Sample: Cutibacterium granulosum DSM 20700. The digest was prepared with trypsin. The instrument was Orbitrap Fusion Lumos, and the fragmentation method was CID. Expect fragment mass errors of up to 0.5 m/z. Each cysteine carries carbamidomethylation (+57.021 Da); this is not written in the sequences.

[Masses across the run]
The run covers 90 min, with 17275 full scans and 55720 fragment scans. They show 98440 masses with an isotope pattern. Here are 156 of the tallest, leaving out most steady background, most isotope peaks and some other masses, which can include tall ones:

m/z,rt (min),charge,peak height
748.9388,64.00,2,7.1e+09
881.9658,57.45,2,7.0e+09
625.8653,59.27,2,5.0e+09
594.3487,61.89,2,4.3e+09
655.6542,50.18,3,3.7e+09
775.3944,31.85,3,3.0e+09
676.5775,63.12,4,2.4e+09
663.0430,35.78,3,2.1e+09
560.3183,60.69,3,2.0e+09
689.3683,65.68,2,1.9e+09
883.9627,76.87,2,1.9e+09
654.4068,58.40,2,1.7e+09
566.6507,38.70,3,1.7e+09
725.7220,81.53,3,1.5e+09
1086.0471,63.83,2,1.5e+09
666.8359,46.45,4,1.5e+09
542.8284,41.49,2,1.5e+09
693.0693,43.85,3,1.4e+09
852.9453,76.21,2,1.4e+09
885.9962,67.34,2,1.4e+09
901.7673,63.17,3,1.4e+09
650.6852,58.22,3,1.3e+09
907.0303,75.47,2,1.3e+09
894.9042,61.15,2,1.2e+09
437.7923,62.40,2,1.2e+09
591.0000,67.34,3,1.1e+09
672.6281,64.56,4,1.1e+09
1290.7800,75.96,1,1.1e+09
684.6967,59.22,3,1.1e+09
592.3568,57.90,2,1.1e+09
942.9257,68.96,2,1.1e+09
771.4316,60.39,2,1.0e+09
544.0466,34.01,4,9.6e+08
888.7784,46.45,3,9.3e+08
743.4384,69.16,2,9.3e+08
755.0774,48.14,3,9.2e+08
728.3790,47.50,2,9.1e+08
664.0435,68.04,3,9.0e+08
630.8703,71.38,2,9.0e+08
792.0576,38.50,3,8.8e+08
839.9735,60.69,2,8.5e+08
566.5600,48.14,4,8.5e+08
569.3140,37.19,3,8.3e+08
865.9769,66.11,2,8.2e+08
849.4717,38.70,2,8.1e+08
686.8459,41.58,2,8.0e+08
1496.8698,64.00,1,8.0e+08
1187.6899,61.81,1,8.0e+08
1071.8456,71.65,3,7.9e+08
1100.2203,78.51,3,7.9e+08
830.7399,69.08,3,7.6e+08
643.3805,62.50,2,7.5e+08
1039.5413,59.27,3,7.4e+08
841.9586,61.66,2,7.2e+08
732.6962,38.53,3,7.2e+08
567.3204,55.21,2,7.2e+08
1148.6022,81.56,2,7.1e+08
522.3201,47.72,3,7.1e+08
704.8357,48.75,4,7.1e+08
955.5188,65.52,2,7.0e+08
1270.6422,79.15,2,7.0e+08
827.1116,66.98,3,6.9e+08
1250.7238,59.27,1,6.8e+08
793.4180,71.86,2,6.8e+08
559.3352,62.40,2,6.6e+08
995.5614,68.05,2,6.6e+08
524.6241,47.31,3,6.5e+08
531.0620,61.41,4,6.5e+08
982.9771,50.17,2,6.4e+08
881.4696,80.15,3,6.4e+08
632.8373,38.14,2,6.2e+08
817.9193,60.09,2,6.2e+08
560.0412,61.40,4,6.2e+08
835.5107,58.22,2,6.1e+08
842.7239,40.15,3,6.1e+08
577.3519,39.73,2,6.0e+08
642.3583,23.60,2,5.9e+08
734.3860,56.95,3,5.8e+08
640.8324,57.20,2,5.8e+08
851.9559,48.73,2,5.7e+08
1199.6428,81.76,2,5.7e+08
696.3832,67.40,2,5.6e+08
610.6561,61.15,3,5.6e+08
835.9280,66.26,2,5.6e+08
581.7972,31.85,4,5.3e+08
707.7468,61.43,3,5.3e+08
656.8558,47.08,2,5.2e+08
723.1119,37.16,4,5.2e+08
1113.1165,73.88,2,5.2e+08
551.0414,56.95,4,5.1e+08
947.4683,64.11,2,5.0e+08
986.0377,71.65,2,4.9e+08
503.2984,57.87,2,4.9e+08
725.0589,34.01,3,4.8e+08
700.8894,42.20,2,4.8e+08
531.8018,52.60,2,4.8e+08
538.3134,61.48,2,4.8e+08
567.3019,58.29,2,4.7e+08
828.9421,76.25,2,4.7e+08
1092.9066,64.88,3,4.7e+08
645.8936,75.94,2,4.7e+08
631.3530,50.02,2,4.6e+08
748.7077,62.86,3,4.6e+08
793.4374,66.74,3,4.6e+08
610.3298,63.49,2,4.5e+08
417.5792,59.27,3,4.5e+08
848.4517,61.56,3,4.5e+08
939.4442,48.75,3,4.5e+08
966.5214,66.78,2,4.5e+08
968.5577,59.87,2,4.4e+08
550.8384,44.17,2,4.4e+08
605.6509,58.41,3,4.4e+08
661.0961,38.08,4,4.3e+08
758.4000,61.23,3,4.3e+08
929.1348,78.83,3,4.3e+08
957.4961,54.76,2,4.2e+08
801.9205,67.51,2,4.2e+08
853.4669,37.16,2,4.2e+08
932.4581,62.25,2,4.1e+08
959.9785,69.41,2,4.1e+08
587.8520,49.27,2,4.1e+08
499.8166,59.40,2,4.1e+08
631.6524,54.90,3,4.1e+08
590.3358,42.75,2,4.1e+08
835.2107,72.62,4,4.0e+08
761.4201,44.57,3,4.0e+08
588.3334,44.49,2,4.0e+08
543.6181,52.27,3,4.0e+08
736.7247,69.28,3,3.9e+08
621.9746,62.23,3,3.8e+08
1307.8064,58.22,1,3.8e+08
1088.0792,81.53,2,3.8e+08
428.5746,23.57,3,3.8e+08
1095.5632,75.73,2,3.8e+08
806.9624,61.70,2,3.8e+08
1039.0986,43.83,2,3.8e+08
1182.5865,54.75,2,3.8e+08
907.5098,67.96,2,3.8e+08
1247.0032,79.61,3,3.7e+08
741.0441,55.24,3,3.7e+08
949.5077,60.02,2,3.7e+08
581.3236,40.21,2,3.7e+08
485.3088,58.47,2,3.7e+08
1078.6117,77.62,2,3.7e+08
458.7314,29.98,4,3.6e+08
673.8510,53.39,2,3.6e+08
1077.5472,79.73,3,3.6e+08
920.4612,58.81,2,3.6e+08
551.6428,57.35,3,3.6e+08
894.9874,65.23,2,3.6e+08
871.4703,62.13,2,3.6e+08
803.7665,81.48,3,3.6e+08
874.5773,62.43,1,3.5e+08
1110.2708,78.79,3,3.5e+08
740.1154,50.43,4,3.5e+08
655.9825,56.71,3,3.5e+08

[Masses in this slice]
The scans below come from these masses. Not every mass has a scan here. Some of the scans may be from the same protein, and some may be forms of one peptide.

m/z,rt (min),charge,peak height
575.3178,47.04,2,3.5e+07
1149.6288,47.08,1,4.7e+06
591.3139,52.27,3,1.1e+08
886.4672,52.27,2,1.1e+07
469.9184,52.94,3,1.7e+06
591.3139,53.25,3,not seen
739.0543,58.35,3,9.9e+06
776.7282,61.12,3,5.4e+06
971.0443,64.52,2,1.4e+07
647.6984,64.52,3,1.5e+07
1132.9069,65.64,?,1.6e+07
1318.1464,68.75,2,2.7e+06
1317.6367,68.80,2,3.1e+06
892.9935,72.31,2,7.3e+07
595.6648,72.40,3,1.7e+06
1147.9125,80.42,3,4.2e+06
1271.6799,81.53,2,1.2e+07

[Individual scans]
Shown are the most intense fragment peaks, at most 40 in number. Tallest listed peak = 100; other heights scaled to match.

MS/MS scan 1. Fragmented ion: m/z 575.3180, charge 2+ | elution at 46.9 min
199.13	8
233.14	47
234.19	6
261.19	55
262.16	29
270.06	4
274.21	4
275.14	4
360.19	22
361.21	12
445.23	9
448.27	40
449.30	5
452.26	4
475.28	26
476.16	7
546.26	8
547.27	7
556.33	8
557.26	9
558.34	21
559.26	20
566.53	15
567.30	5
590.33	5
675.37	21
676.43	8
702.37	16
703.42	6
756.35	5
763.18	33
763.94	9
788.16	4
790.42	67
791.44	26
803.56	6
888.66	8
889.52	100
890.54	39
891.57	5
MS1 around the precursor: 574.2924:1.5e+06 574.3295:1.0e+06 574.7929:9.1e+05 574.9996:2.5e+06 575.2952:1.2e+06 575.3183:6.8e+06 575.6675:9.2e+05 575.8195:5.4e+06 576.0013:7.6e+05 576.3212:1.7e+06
Suggested sequence: FLVDVQSVSR (prob. 0.99)
From: 2-oxoglutarate ferredoxin oxidoreductase subunit alpha (L860_01055, A0A9X5R1Y1)
Assignments: 233.14 = a2 | 261.19 = b2 | 262.16 = y2 | 360.19 = b3 | 361.21 = y3 | 445.23 = y8^2 | 448.27 = y4 | 449.30 = y4 iso1 | 475.28 = b4 | 476.16 = b4 iso1 | 556.33 = b5-H2O | 558.34 = y5-H2O | 566.53 = prec-H2O^2 | 675.37 = y6 | 676.43 = y6 iso1 | 702.37 = b6 | 703.42 = b6 iso1 | 790.42 = y7 | 791.44 = y7 iso1 | 889.52 = y8 | 890.54 = y8 iso1

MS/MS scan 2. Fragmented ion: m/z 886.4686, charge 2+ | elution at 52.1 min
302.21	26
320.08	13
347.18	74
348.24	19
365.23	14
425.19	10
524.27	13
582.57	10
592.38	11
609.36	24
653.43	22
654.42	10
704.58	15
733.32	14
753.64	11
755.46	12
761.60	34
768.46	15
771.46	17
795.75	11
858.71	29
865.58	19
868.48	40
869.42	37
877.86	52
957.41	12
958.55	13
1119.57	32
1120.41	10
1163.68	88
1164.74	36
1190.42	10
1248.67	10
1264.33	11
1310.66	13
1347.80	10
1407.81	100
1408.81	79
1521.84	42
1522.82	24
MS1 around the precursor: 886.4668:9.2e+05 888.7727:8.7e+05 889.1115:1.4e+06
Suggested sequence: HLNPFPANLDEVLHR (prob. 0.99)
From: 2-oxoglutarate ferredoxin oxidoreductase subunit alpha (L860_01055, A0A9X5R1Y1)
Assignments: 347.18 = b3-H2O | 365.23 = b3 | 425.19 = y3 | 524.27 = y4 | 582.57 = y10^2 | 592.38 = b5-NH3 | 609.36 = b5 | 653.43 = y5 | 654.42 = y5 iso1 | 704.58 = y12^2 | 761.60 = y13^2 | 768.46 = y6 | 877.86 = prec-H2O^2 | 1119.57 = b10 | 1120.41 = b10 iso1 | 1163.68 = y10 | 1164.74 = y10 iso1 | 1248.67 = b11 | 1310.66 = y11 | 1347.80 = b12 | 1407.81 = y12 | 1408.81 = y12 iso1 | 1521.84 = y13 | 1522.82 = y13 iso1

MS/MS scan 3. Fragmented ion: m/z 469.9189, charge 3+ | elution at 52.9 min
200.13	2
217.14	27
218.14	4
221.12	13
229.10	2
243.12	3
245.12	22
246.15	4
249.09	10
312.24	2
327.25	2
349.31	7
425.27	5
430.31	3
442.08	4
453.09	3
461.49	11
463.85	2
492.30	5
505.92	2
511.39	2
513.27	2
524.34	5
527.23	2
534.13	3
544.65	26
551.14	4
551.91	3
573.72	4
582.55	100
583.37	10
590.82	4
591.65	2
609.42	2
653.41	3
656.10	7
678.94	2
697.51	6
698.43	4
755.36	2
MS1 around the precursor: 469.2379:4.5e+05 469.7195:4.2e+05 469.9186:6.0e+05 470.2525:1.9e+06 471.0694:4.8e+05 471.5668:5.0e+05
Relative to scan 2, this peptide measures about 364.19 Da lighter. Recurring here: scan 2's y3, y4, y5 and y10^2. Moved by the same mass: that scan's b5 to 245.12 (b2 here), b10 to 755.36 (b7 here).
Suggested sequence: PFPANLDEVLHR (prob. 0.99)
From: 2-oxoglutarate ferredoxin oxidoreductase subunit alpha (L860_01055, A0A9X5R1Y1)
Assignments: 217.14 = a2 | 245.12 = b2 | 312.24 = y2 | 425.27 = y3 | 492.30 = b9^2 | 524.34 = y4 | 527.23 = b5 | 582.55 = y10^2 | 653.41 = y5 | 656.10 = y11^2 | 755.36 = b7

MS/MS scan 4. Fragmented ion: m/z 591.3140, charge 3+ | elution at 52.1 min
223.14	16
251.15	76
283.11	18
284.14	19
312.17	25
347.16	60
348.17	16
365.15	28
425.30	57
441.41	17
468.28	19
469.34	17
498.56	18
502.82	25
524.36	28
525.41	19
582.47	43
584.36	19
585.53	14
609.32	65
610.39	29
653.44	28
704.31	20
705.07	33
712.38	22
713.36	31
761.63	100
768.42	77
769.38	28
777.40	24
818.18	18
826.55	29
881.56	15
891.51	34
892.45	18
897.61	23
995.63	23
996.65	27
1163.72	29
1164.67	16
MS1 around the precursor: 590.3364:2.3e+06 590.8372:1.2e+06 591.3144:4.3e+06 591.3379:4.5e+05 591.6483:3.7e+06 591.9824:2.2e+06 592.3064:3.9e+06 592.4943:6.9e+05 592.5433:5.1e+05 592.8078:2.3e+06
The same neutral mass as scan 2, in a different charge state and at about the same time. Shared peaks include that scan's y3, y4, y5, y6, y10, y10^2, y12^2 and y13^2.
Suggested sequence: HLNPFPANLDEVLHR (prob. 0.99)
From: 2-oxoglutarate ferredoxin oxidoreductase subunit alpha (L860_01055, A0A9X5R1Y1)
Assignments: 223.14 = a2 | 251.15 = b2 | 312.17 = y2 | 347.16 = b3-H2O | 365.15 = b3 | 425.30 = y3 | 441.41 = y7^2 | 498.56 = y8^2 | 502.82 = b9^2 | 524.36 = y4 | 582.47 = y10^2 | 609.32 = b5 | 610.39 = b5 iso1 | 653.44 = y5 | 704.31 = y12^2 | 761.63 = y13^2 | 768.42 = y6 | 769.38 = y6 iso1 | 777.40 = b7 | 818.18 = y14^2 | 881.56 = y7 | 891.51 = b8 | 892.45 = b8 iso1 | 995.63 = y8 | 1163.72 = y10 | 1164.67 = y10 iso1

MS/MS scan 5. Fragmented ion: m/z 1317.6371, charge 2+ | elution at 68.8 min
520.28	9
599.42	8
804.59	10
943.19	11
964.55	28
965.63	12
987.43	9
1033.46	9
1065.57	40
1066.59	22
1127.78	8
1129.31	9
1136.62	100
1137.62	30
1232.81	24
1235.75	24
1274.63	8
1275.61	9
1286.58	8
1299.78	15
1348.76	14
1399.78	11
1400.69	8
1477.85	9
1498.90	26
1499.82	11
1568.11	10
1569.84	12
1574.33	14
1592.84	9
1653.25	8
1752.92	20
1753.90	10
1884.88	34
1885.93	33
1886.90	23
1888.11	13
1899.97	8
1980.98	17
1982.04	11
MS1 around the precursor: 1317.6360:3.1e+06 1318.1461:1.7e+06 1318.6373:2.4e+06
Suggested sequence: GLPISSVDLCDELVATCGQVTANSK (prob. 0.90)
From: 2-oxoglutarate ferredoxin oxidoreductase subunit alpha (L860_01055, A0A9X5R1Y1)
Assignments: 520.28 = y5 | 804.59 = y8 | 964.55 = y9 | 965.63 = y9 iso1 | 1065.57 = y10 | 1066.59 = y10 iso1 | 1127.78 = y21^2 | 1136.62 = y11 | 1137.62 = y11 iso1 | 1232.81 = y23^2 | 1235.75 = y12 | 1286.58 = b12 | 1348.76 = y13 | 1399.78 = b13 | 1400.69 = b13 iso1 | 1477.85 = y14 | 1498.90 = b14 | 1499.82 = b14 iso1 | 1569.84 = b15 | 1592.84 = y15 | 1752.92 = y16 | 1753.90 = y16 iso1 | 1980.98 = y18 | 1982.04 = y18 iso1

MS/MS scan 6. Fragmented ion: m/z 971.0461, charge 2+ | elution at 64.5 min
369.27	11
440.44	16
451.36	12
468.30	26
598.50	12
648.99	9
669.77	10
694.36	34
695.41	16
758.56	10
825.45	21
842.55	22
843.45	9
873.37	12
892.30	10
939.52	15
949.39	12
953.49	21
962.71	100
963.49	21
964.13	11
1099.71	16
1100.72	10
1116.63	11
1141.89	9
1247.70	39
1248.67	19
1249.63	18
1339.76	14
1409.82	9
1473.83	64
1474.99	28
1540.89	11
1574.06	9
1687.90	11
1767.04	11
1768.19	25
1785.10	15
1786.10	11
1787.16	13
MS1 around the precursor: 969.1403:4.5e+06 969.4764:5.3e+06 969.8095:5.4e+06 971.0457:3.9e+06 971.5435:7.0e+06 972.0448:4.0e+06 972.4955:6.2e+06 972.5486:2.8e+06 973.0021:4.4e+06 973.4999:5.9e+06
Suggested sequence: RVIVPEMNTGQLAMLLR (prob. 0.99)
From: 2-oxoglutarate ferredoxin oxidoreductase subunit alpha (L860_01055, A0A9X5R1Y1)
Assignments: 369.27 = b3 | 440.44 = a4 | 451.36 = b4-NH3 | 468.30 = b4 | 694.36 = b6 | 695.41 = b6 iso1 | 825.45 = b7 | 939.52 = b8 | 1099.71 = y10-NH3 | 1100.72 = y10-NH3 iso1 | 1116.63 = y10 | 1247.70 = y11 | 1248.67 = y11 iso1 | 1409.82 = b13 | 1473.83 = y13 | 1474.99 = y13 iso1 | 1540.89 = b14 | 1767.04 = b16 | 1785.10 = y16 | 1786.10 = y16 iso1

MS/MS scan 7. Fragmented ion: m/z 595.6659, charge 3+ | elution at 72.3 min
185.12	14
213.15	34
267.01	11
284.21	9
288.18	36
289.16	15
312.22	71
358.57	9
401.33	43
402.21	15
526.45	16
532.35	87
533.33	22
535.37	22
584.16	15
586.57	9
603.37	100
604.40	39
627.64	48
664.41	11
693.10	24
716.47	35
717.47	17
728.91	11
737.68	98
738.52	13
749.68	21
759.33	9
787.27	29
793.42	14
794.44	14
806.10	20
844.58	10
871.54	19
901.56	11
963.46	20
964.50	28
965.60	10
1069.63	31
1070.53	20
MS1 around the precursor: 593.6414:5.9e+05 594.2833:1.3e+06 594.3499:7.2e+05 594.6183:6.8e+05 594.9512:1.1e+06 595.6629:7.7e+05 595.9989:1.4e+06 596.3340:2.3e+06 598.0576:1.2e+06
Suggested sequence: VIVPEMNTGQLAMLLR (prob. 0.99)
From: 2-oxoglutarate ferredoxin oxidoreductase subunit alpha (L860_01055, A0A9X5R1Y1)
Assignments: 185.12 = a2 | 213.15 = b2 | 284.21 = a3 | 288.18 = y2 | 312.22 = b3 | 401.33 = y3 | 402.21 = y3 iso1 | 526.45 = b10-H2O^2 | 532.35 = y4 | 533.33 = y4 iso1 | 535.37 = b10^2 | 603.37 = y5 | 604.40 = y5 iso1 | 627.64 = b12^2 | 693.10 = b13^2 | 716.47 = y6 | 717.47 = y6 iso1 | 737.68 = y13^2 | 749.68 = b14^2 | 787.27 = y14^2 | 806.10 = b15^2 | 844.58 = y7 | 901.56 = y8 | 1069.63 = b10 | 1070.53 = b10 iso1

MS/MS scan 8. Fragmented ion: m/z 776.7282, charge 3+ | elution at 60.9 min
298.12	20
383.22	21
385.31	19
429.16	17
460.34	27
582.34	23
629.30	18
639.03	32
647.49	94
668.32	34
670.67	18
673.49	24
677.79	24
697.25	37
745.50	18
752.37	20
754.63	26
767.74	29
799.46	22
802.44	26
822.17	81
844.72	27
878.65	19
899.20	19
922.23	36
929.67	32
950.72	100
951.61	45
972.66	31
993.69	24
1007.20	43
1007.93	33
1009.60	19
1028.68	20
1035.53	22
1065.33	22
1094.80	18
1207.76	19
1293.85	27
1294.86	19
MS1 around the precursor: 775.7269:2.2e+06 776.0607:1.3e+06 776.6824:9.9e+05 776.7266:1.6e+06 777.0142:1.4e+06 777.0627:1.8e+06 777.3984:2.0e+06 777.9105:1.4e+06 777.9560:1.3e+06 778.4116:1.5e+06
Suggested sequence: AN[+0.9840]EIGSISYVPANHELMVNLR (prob. 0.80); alternatively another sequence or form (prob. 0.20)
From: 2-oxoglutarate ferredoxin oxidoreductase subunit alpha (L860_01055, A0A9X5R1Y1), if the peptide is right
Assignments: 298.12 = b3-H2O | 385.31 = y3-NH3 | 429.16 = b4 | 647.49 = y11^2 | 668.32 = b7-H2O | 697.25 = y12^2 | 745.50 = y6 | 822.17 = y14^2 | 878.65 = y15^2 | 922.23 = y16^2 | 950.72 = y17^2 | 1007.20 = y18^2 | 1035.53 = b10 | 1293.85 = y11 | 1294.86 = y11 iso1

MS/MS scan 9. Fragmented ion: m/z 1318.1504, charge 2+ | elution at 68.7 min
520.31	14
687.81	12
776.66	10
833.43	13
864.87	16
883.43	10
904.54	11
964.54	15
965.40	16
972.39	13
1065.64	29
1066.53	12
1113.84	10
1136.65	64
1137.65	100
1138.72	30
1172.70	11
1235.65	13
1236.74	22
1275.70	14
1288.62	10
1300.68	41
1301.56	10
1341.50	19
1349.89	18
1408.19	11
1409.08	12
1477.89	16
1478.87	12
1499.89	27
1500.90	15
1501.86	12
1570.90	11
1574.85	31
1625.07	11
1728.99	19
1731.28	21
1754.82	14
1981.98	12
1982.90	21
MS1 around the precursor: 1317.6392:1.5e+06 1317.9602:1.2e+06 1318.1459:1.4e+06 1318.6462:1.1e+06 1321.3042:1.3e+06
Suggested sequence: GLPISSVDLCDELVATCGQVTANSK with an M+1 precursor (prob. 0.75); alternatively GLPISSVDLCDELVATCGQ[+0.9840]VTANSK (prob. 0.05); alternatively GLPISSVDLCDELVATCGQVTAN[+0.9840]SK (prob. 0.05)
From: 2-oxoglutarate ferredoxin oxidoreductase subunit alpha (L860_01055, A0A9X5R1Y1)
Assignments under the best match: 520.31 = y5 | 964.54 = y9 | 1065.64 = y10 | 1066.53 = y10 iso1 | 1136.65 = y11 | 1235.65 = y12 | 1477.89 = y14 | 1478.87 = y14 iso1 | 1574.85 = y15-H2O

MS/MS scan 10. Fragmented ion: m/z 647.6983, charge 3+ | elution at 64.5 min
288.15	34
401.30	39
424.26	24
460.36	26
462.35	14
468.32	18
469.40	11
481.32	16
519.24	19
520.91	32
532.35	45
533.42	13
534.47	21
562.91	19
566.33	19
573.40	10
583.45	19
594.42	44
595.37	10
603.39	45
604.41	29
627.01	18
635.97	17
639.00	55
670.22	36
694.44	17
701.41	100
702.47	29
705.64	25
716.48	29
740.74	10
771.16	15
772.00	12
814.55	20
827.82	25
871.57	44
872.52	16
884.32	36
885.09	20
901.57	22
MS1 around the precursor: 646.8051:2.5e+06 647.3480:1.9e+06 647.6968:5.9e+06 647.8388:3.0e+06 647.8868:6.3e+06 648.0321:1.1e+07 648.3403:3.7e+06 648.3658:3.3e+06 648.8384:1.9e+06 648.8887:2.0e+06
Against scan 7, this peptide measures about 156.10 Da heavier. Shared peaks include scan 7's y2, y3, y4, y5, y6 and y8. Moved by the same mass, divided by the ion's charge: scan 7's b3 to 468.32 (b4 here), b12^2 to 705.64 (b13^2 here), b13^2 to 771.16 (b14^2 here), b15^2 to 884.32 (b16^2 here).
Suggested sequence: RVIVPEMNTGQLAMLLR (prob. 0.99)
From: 2-oxoglutarate ferredoxin oxidoreductase subunit alpha (L860_01055, A0A9X5R1Y1)
Assignments: 288.15 = y2 | 401.30 = y3 | 468.32 = b4 | 520.91 = b9^2 | 532.35 = y4 | 533.42 = y4 iso1 | 603.39 = y5 | 670.22 = b12^2 | 694.44 = b6 | 705.64 = b13^2 | 716.48 = y6 | 771.16 = b14^2 | 884.32 = b16^2 | 901.57 = y8

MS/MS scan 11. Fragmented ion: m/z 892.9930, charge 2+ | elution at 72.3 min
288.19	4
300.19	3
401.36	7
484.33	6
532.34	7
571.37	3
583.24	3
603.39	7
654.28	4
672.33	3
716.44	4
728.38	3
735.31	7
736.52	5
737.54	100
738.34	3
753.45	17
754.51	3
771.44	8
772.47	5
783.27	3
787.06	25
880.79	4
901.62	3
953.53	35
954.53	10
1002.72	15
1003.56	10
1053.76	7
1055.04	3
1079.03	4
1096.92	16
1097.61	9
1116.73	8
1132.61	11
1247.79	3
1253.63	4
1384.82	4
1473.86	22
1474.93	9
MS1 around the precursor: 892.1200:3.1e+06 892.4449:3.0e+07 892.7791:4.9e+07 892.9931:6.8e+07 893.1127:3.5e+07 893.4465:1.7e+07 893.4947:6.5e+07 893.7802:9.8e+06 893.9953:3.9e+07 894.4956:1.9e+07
Same neutral mass as scan 7, in a different charge state and at about the same time. The peaks in common include scan 7's y2, y3, y4, y5, y6, y8, y13^2 and y14^2.
Suggested sequence: VIVPEMNTGQLAMLLR (prob. 0.99)
From: 2-oxoglutarate ferredoxin oxidoreductase subunit alpha (L860_01055, A0A9X5R1Y1)
Assignments: 288.19 = y2 | 401.36 = y3 | 532.34 = y4 | 603.39 = y5 | 716.44 = y6 | 737.54 = y13^2 | 783.27 = b7 | 787.06 = y14^2 | 901.62 = y8 | 1002.72 = y9 | 1003.56 = y9 iso1 | 1116.73 = y10 | 1247.79 = y11 | 1253.63 = b12 | 1384.82 = b13 | 1473.86 = y13 | 1474.93 = y13 iso1

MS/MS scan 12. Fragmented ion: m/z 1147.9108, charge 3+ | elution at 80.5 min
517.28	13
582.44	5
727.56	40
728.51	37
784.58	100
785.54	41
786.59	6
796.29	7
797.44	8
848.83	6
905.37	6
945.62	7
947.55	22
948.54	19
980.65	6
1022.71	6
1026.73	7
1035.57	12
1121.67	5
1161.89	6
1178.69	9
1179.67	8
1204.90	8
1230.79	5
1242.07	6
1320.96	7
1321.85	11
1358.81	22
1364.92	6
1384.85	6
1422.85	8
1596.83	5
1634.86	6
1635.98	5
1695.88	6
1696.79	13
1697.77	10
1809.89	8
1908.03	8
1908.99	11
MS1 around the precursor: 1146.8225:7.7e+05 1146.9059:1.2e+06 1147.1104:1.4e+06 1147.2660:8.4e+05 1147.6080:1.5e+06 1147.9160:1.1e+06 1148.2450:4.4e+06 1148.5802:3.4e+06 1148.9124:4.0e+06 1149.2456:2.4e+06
Suggested sequence: EIPDLEVDDPTGDAEVLVLGWGSSYGPITAAVR (prob. 0.90)
From: 2-oxoglutarate ferredoxin oxidoreductase subunit alpha (L860_01055, A0A9X5R1Y1)
Assignments: 517.28 = y5 | 727.56 = y7 | 784.58 = y8 | 785.54 = y8 iso1 | 945.62 = b18-H2O^2 | 947.55 = y9 | 1026.73 = b9 | 1121.67 = y11 | 1178.69 = y12 | 1179.67 = y12 iso1 | 1204.90 = b23^2 | 1596.83 = b15 | 1695.88 = b16 | 1908.03 = b18 | 1908.99 = b18 iso1

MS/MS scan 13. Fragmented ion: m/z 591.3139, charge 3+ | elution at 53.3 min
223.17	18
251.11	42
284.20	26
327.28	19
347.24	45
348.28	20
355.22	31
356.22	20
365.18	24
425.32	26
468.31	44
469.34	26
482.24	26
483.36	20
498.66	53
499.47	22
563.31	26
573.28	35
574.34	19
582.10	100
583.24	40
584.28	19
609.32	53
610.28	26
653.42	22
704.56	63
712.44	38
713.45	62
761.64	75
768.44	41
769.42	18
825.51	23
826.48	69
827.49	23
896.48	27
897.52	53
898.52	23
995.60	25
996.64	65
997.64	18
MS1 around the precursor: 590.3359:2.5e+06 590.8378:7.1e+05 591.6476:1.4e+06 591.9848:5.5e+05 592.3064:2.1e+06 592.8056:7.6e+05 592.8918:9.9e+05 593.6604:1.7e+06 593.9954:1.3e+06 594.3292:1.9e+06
The same precursor as scan 4. The peaks in common include that scan's y3, y5, y6, y8, y8^2, y10^2, y12^2 and y13^2.
Suggested sequence: HLNPFPANLDEVLHR (prob. 0.99)
From: 2-oxoglutarate ferredoxin oxidoreductase subunit alpha (L860_01055, A0A9X5R1Y1)
Assignments: 223.17 = a2 | 251.11 = b2 | 327.28 = y5^2 | 347.24 = b3-H2O | 365.18 = b3 | 425.32 = y3 | 498.66 = y8^2 | 582.10 = y10^2 | 609.32 = b5 | 610.28 = b5 iso1 | 653.42 = y5 | 704.56 = y12^2 | 761.64 = y13^2 | 768.44 = y6 | 769.42 = y6 iso1 | 995.60 = y8

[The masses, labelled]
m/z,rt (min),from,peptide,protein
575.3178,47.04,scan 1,FLVDVQSVSR,2-oxoglutarate ferredoxin oxidoreductase subunit alpha (A0A9X5R1Y1)
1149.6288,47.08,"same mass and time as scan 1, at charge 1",FLVDVQSVSR,2-oxoglutarate ferredoxin oxidoreductase subunit alpha (A0A9X5R1Y1)
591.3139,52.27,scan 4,HLNPFPANLDEVLHR,2-oxoglutarate ferredoxin oxidoreductase subunit alpha (A0A9X5R1Y1)
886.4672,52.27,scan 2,HLNPFPANLDEVLHR,2-oxoglutarate ferredoxin oxidoreductase subunit alpha (A0A9X5R1Y1)
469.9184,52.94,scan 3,PFPANLDEVLHR,2-oxoglutarate ferredoxin oxidoreductase subunit alpha (A0A9X5R1Y1)
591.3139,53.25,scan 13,HLNPFPANLDEVLHR,2-oxoglutarate ferredoxin oxidoreductase subunit alpha (A0A9X5R1Y1)
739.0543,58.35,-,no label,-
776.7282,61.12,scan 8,AN[+0.9840]EIGSISYVPANHELMVNLR (uncertain),"2-oxoglutarate ferredoxin oxidoreductase subunit alpha (A0A9X5R1Y1), if the peptide is right"
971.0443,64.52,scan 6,RVIVPEMNTGQLAMLLR,2-oxoglutarate ferredoxin oxidoreductase subunit alpha (A0A9X5R1Y1)
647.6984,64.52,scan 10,RVIVPEMNTGQLAMLLR,2-oxoglutarate ferredoxin oxidoreductase subunit alpha (A0A9X5R1Y1)
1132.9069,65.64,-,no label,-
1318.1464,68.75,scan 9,GLPISSVDLCDELVATCGQVTANSK with an M+1 precursor (uncertain),2-oxoglutarate ferredoxin oxidoreductase subunit alpha (A0A9X5R1Y1)
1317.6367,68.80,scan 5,GLPISSVDLCDELVATCGQVTANSK,2-oxoglutarate ferredoxin oxidoreductase subunit alpha (A0A9X5R1Y1)
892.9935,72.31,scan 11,VIVPEMNTGQLAMLLR,2-oxoglutarate ferredoxin oxidoreductase subunit alpha (A0A9X5R1Y1)
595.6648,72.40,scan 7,VIVPEMNTGQLAMLLR,2-oxoglutarate ferredoxin oxidoreductase subunit alpha (A0A9X5R1Y1)
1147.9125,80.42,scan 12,EIPDLEVDDPTGDAEVLVLGWGSSYGPITAAVR,2-oxoglutarate ferredoxin oxidoreductase subunit alpha (A0A9X5R1Y1)
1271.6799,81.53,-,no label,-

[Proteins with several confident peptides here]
- Scans 1, 2, 3, 4, 5, 6, 7, 9, 10, 11, 12 and 13: 7 peptides of 2-oxoglutarate ferredoxin oxidoreductase subunit alpha (L860_01055, A0A9X5R1Y1). These scans cover residues 510-542, 558-572, 575-591, 594-603 and 606-630 of its 632 residues. Scan 8 may belong here too.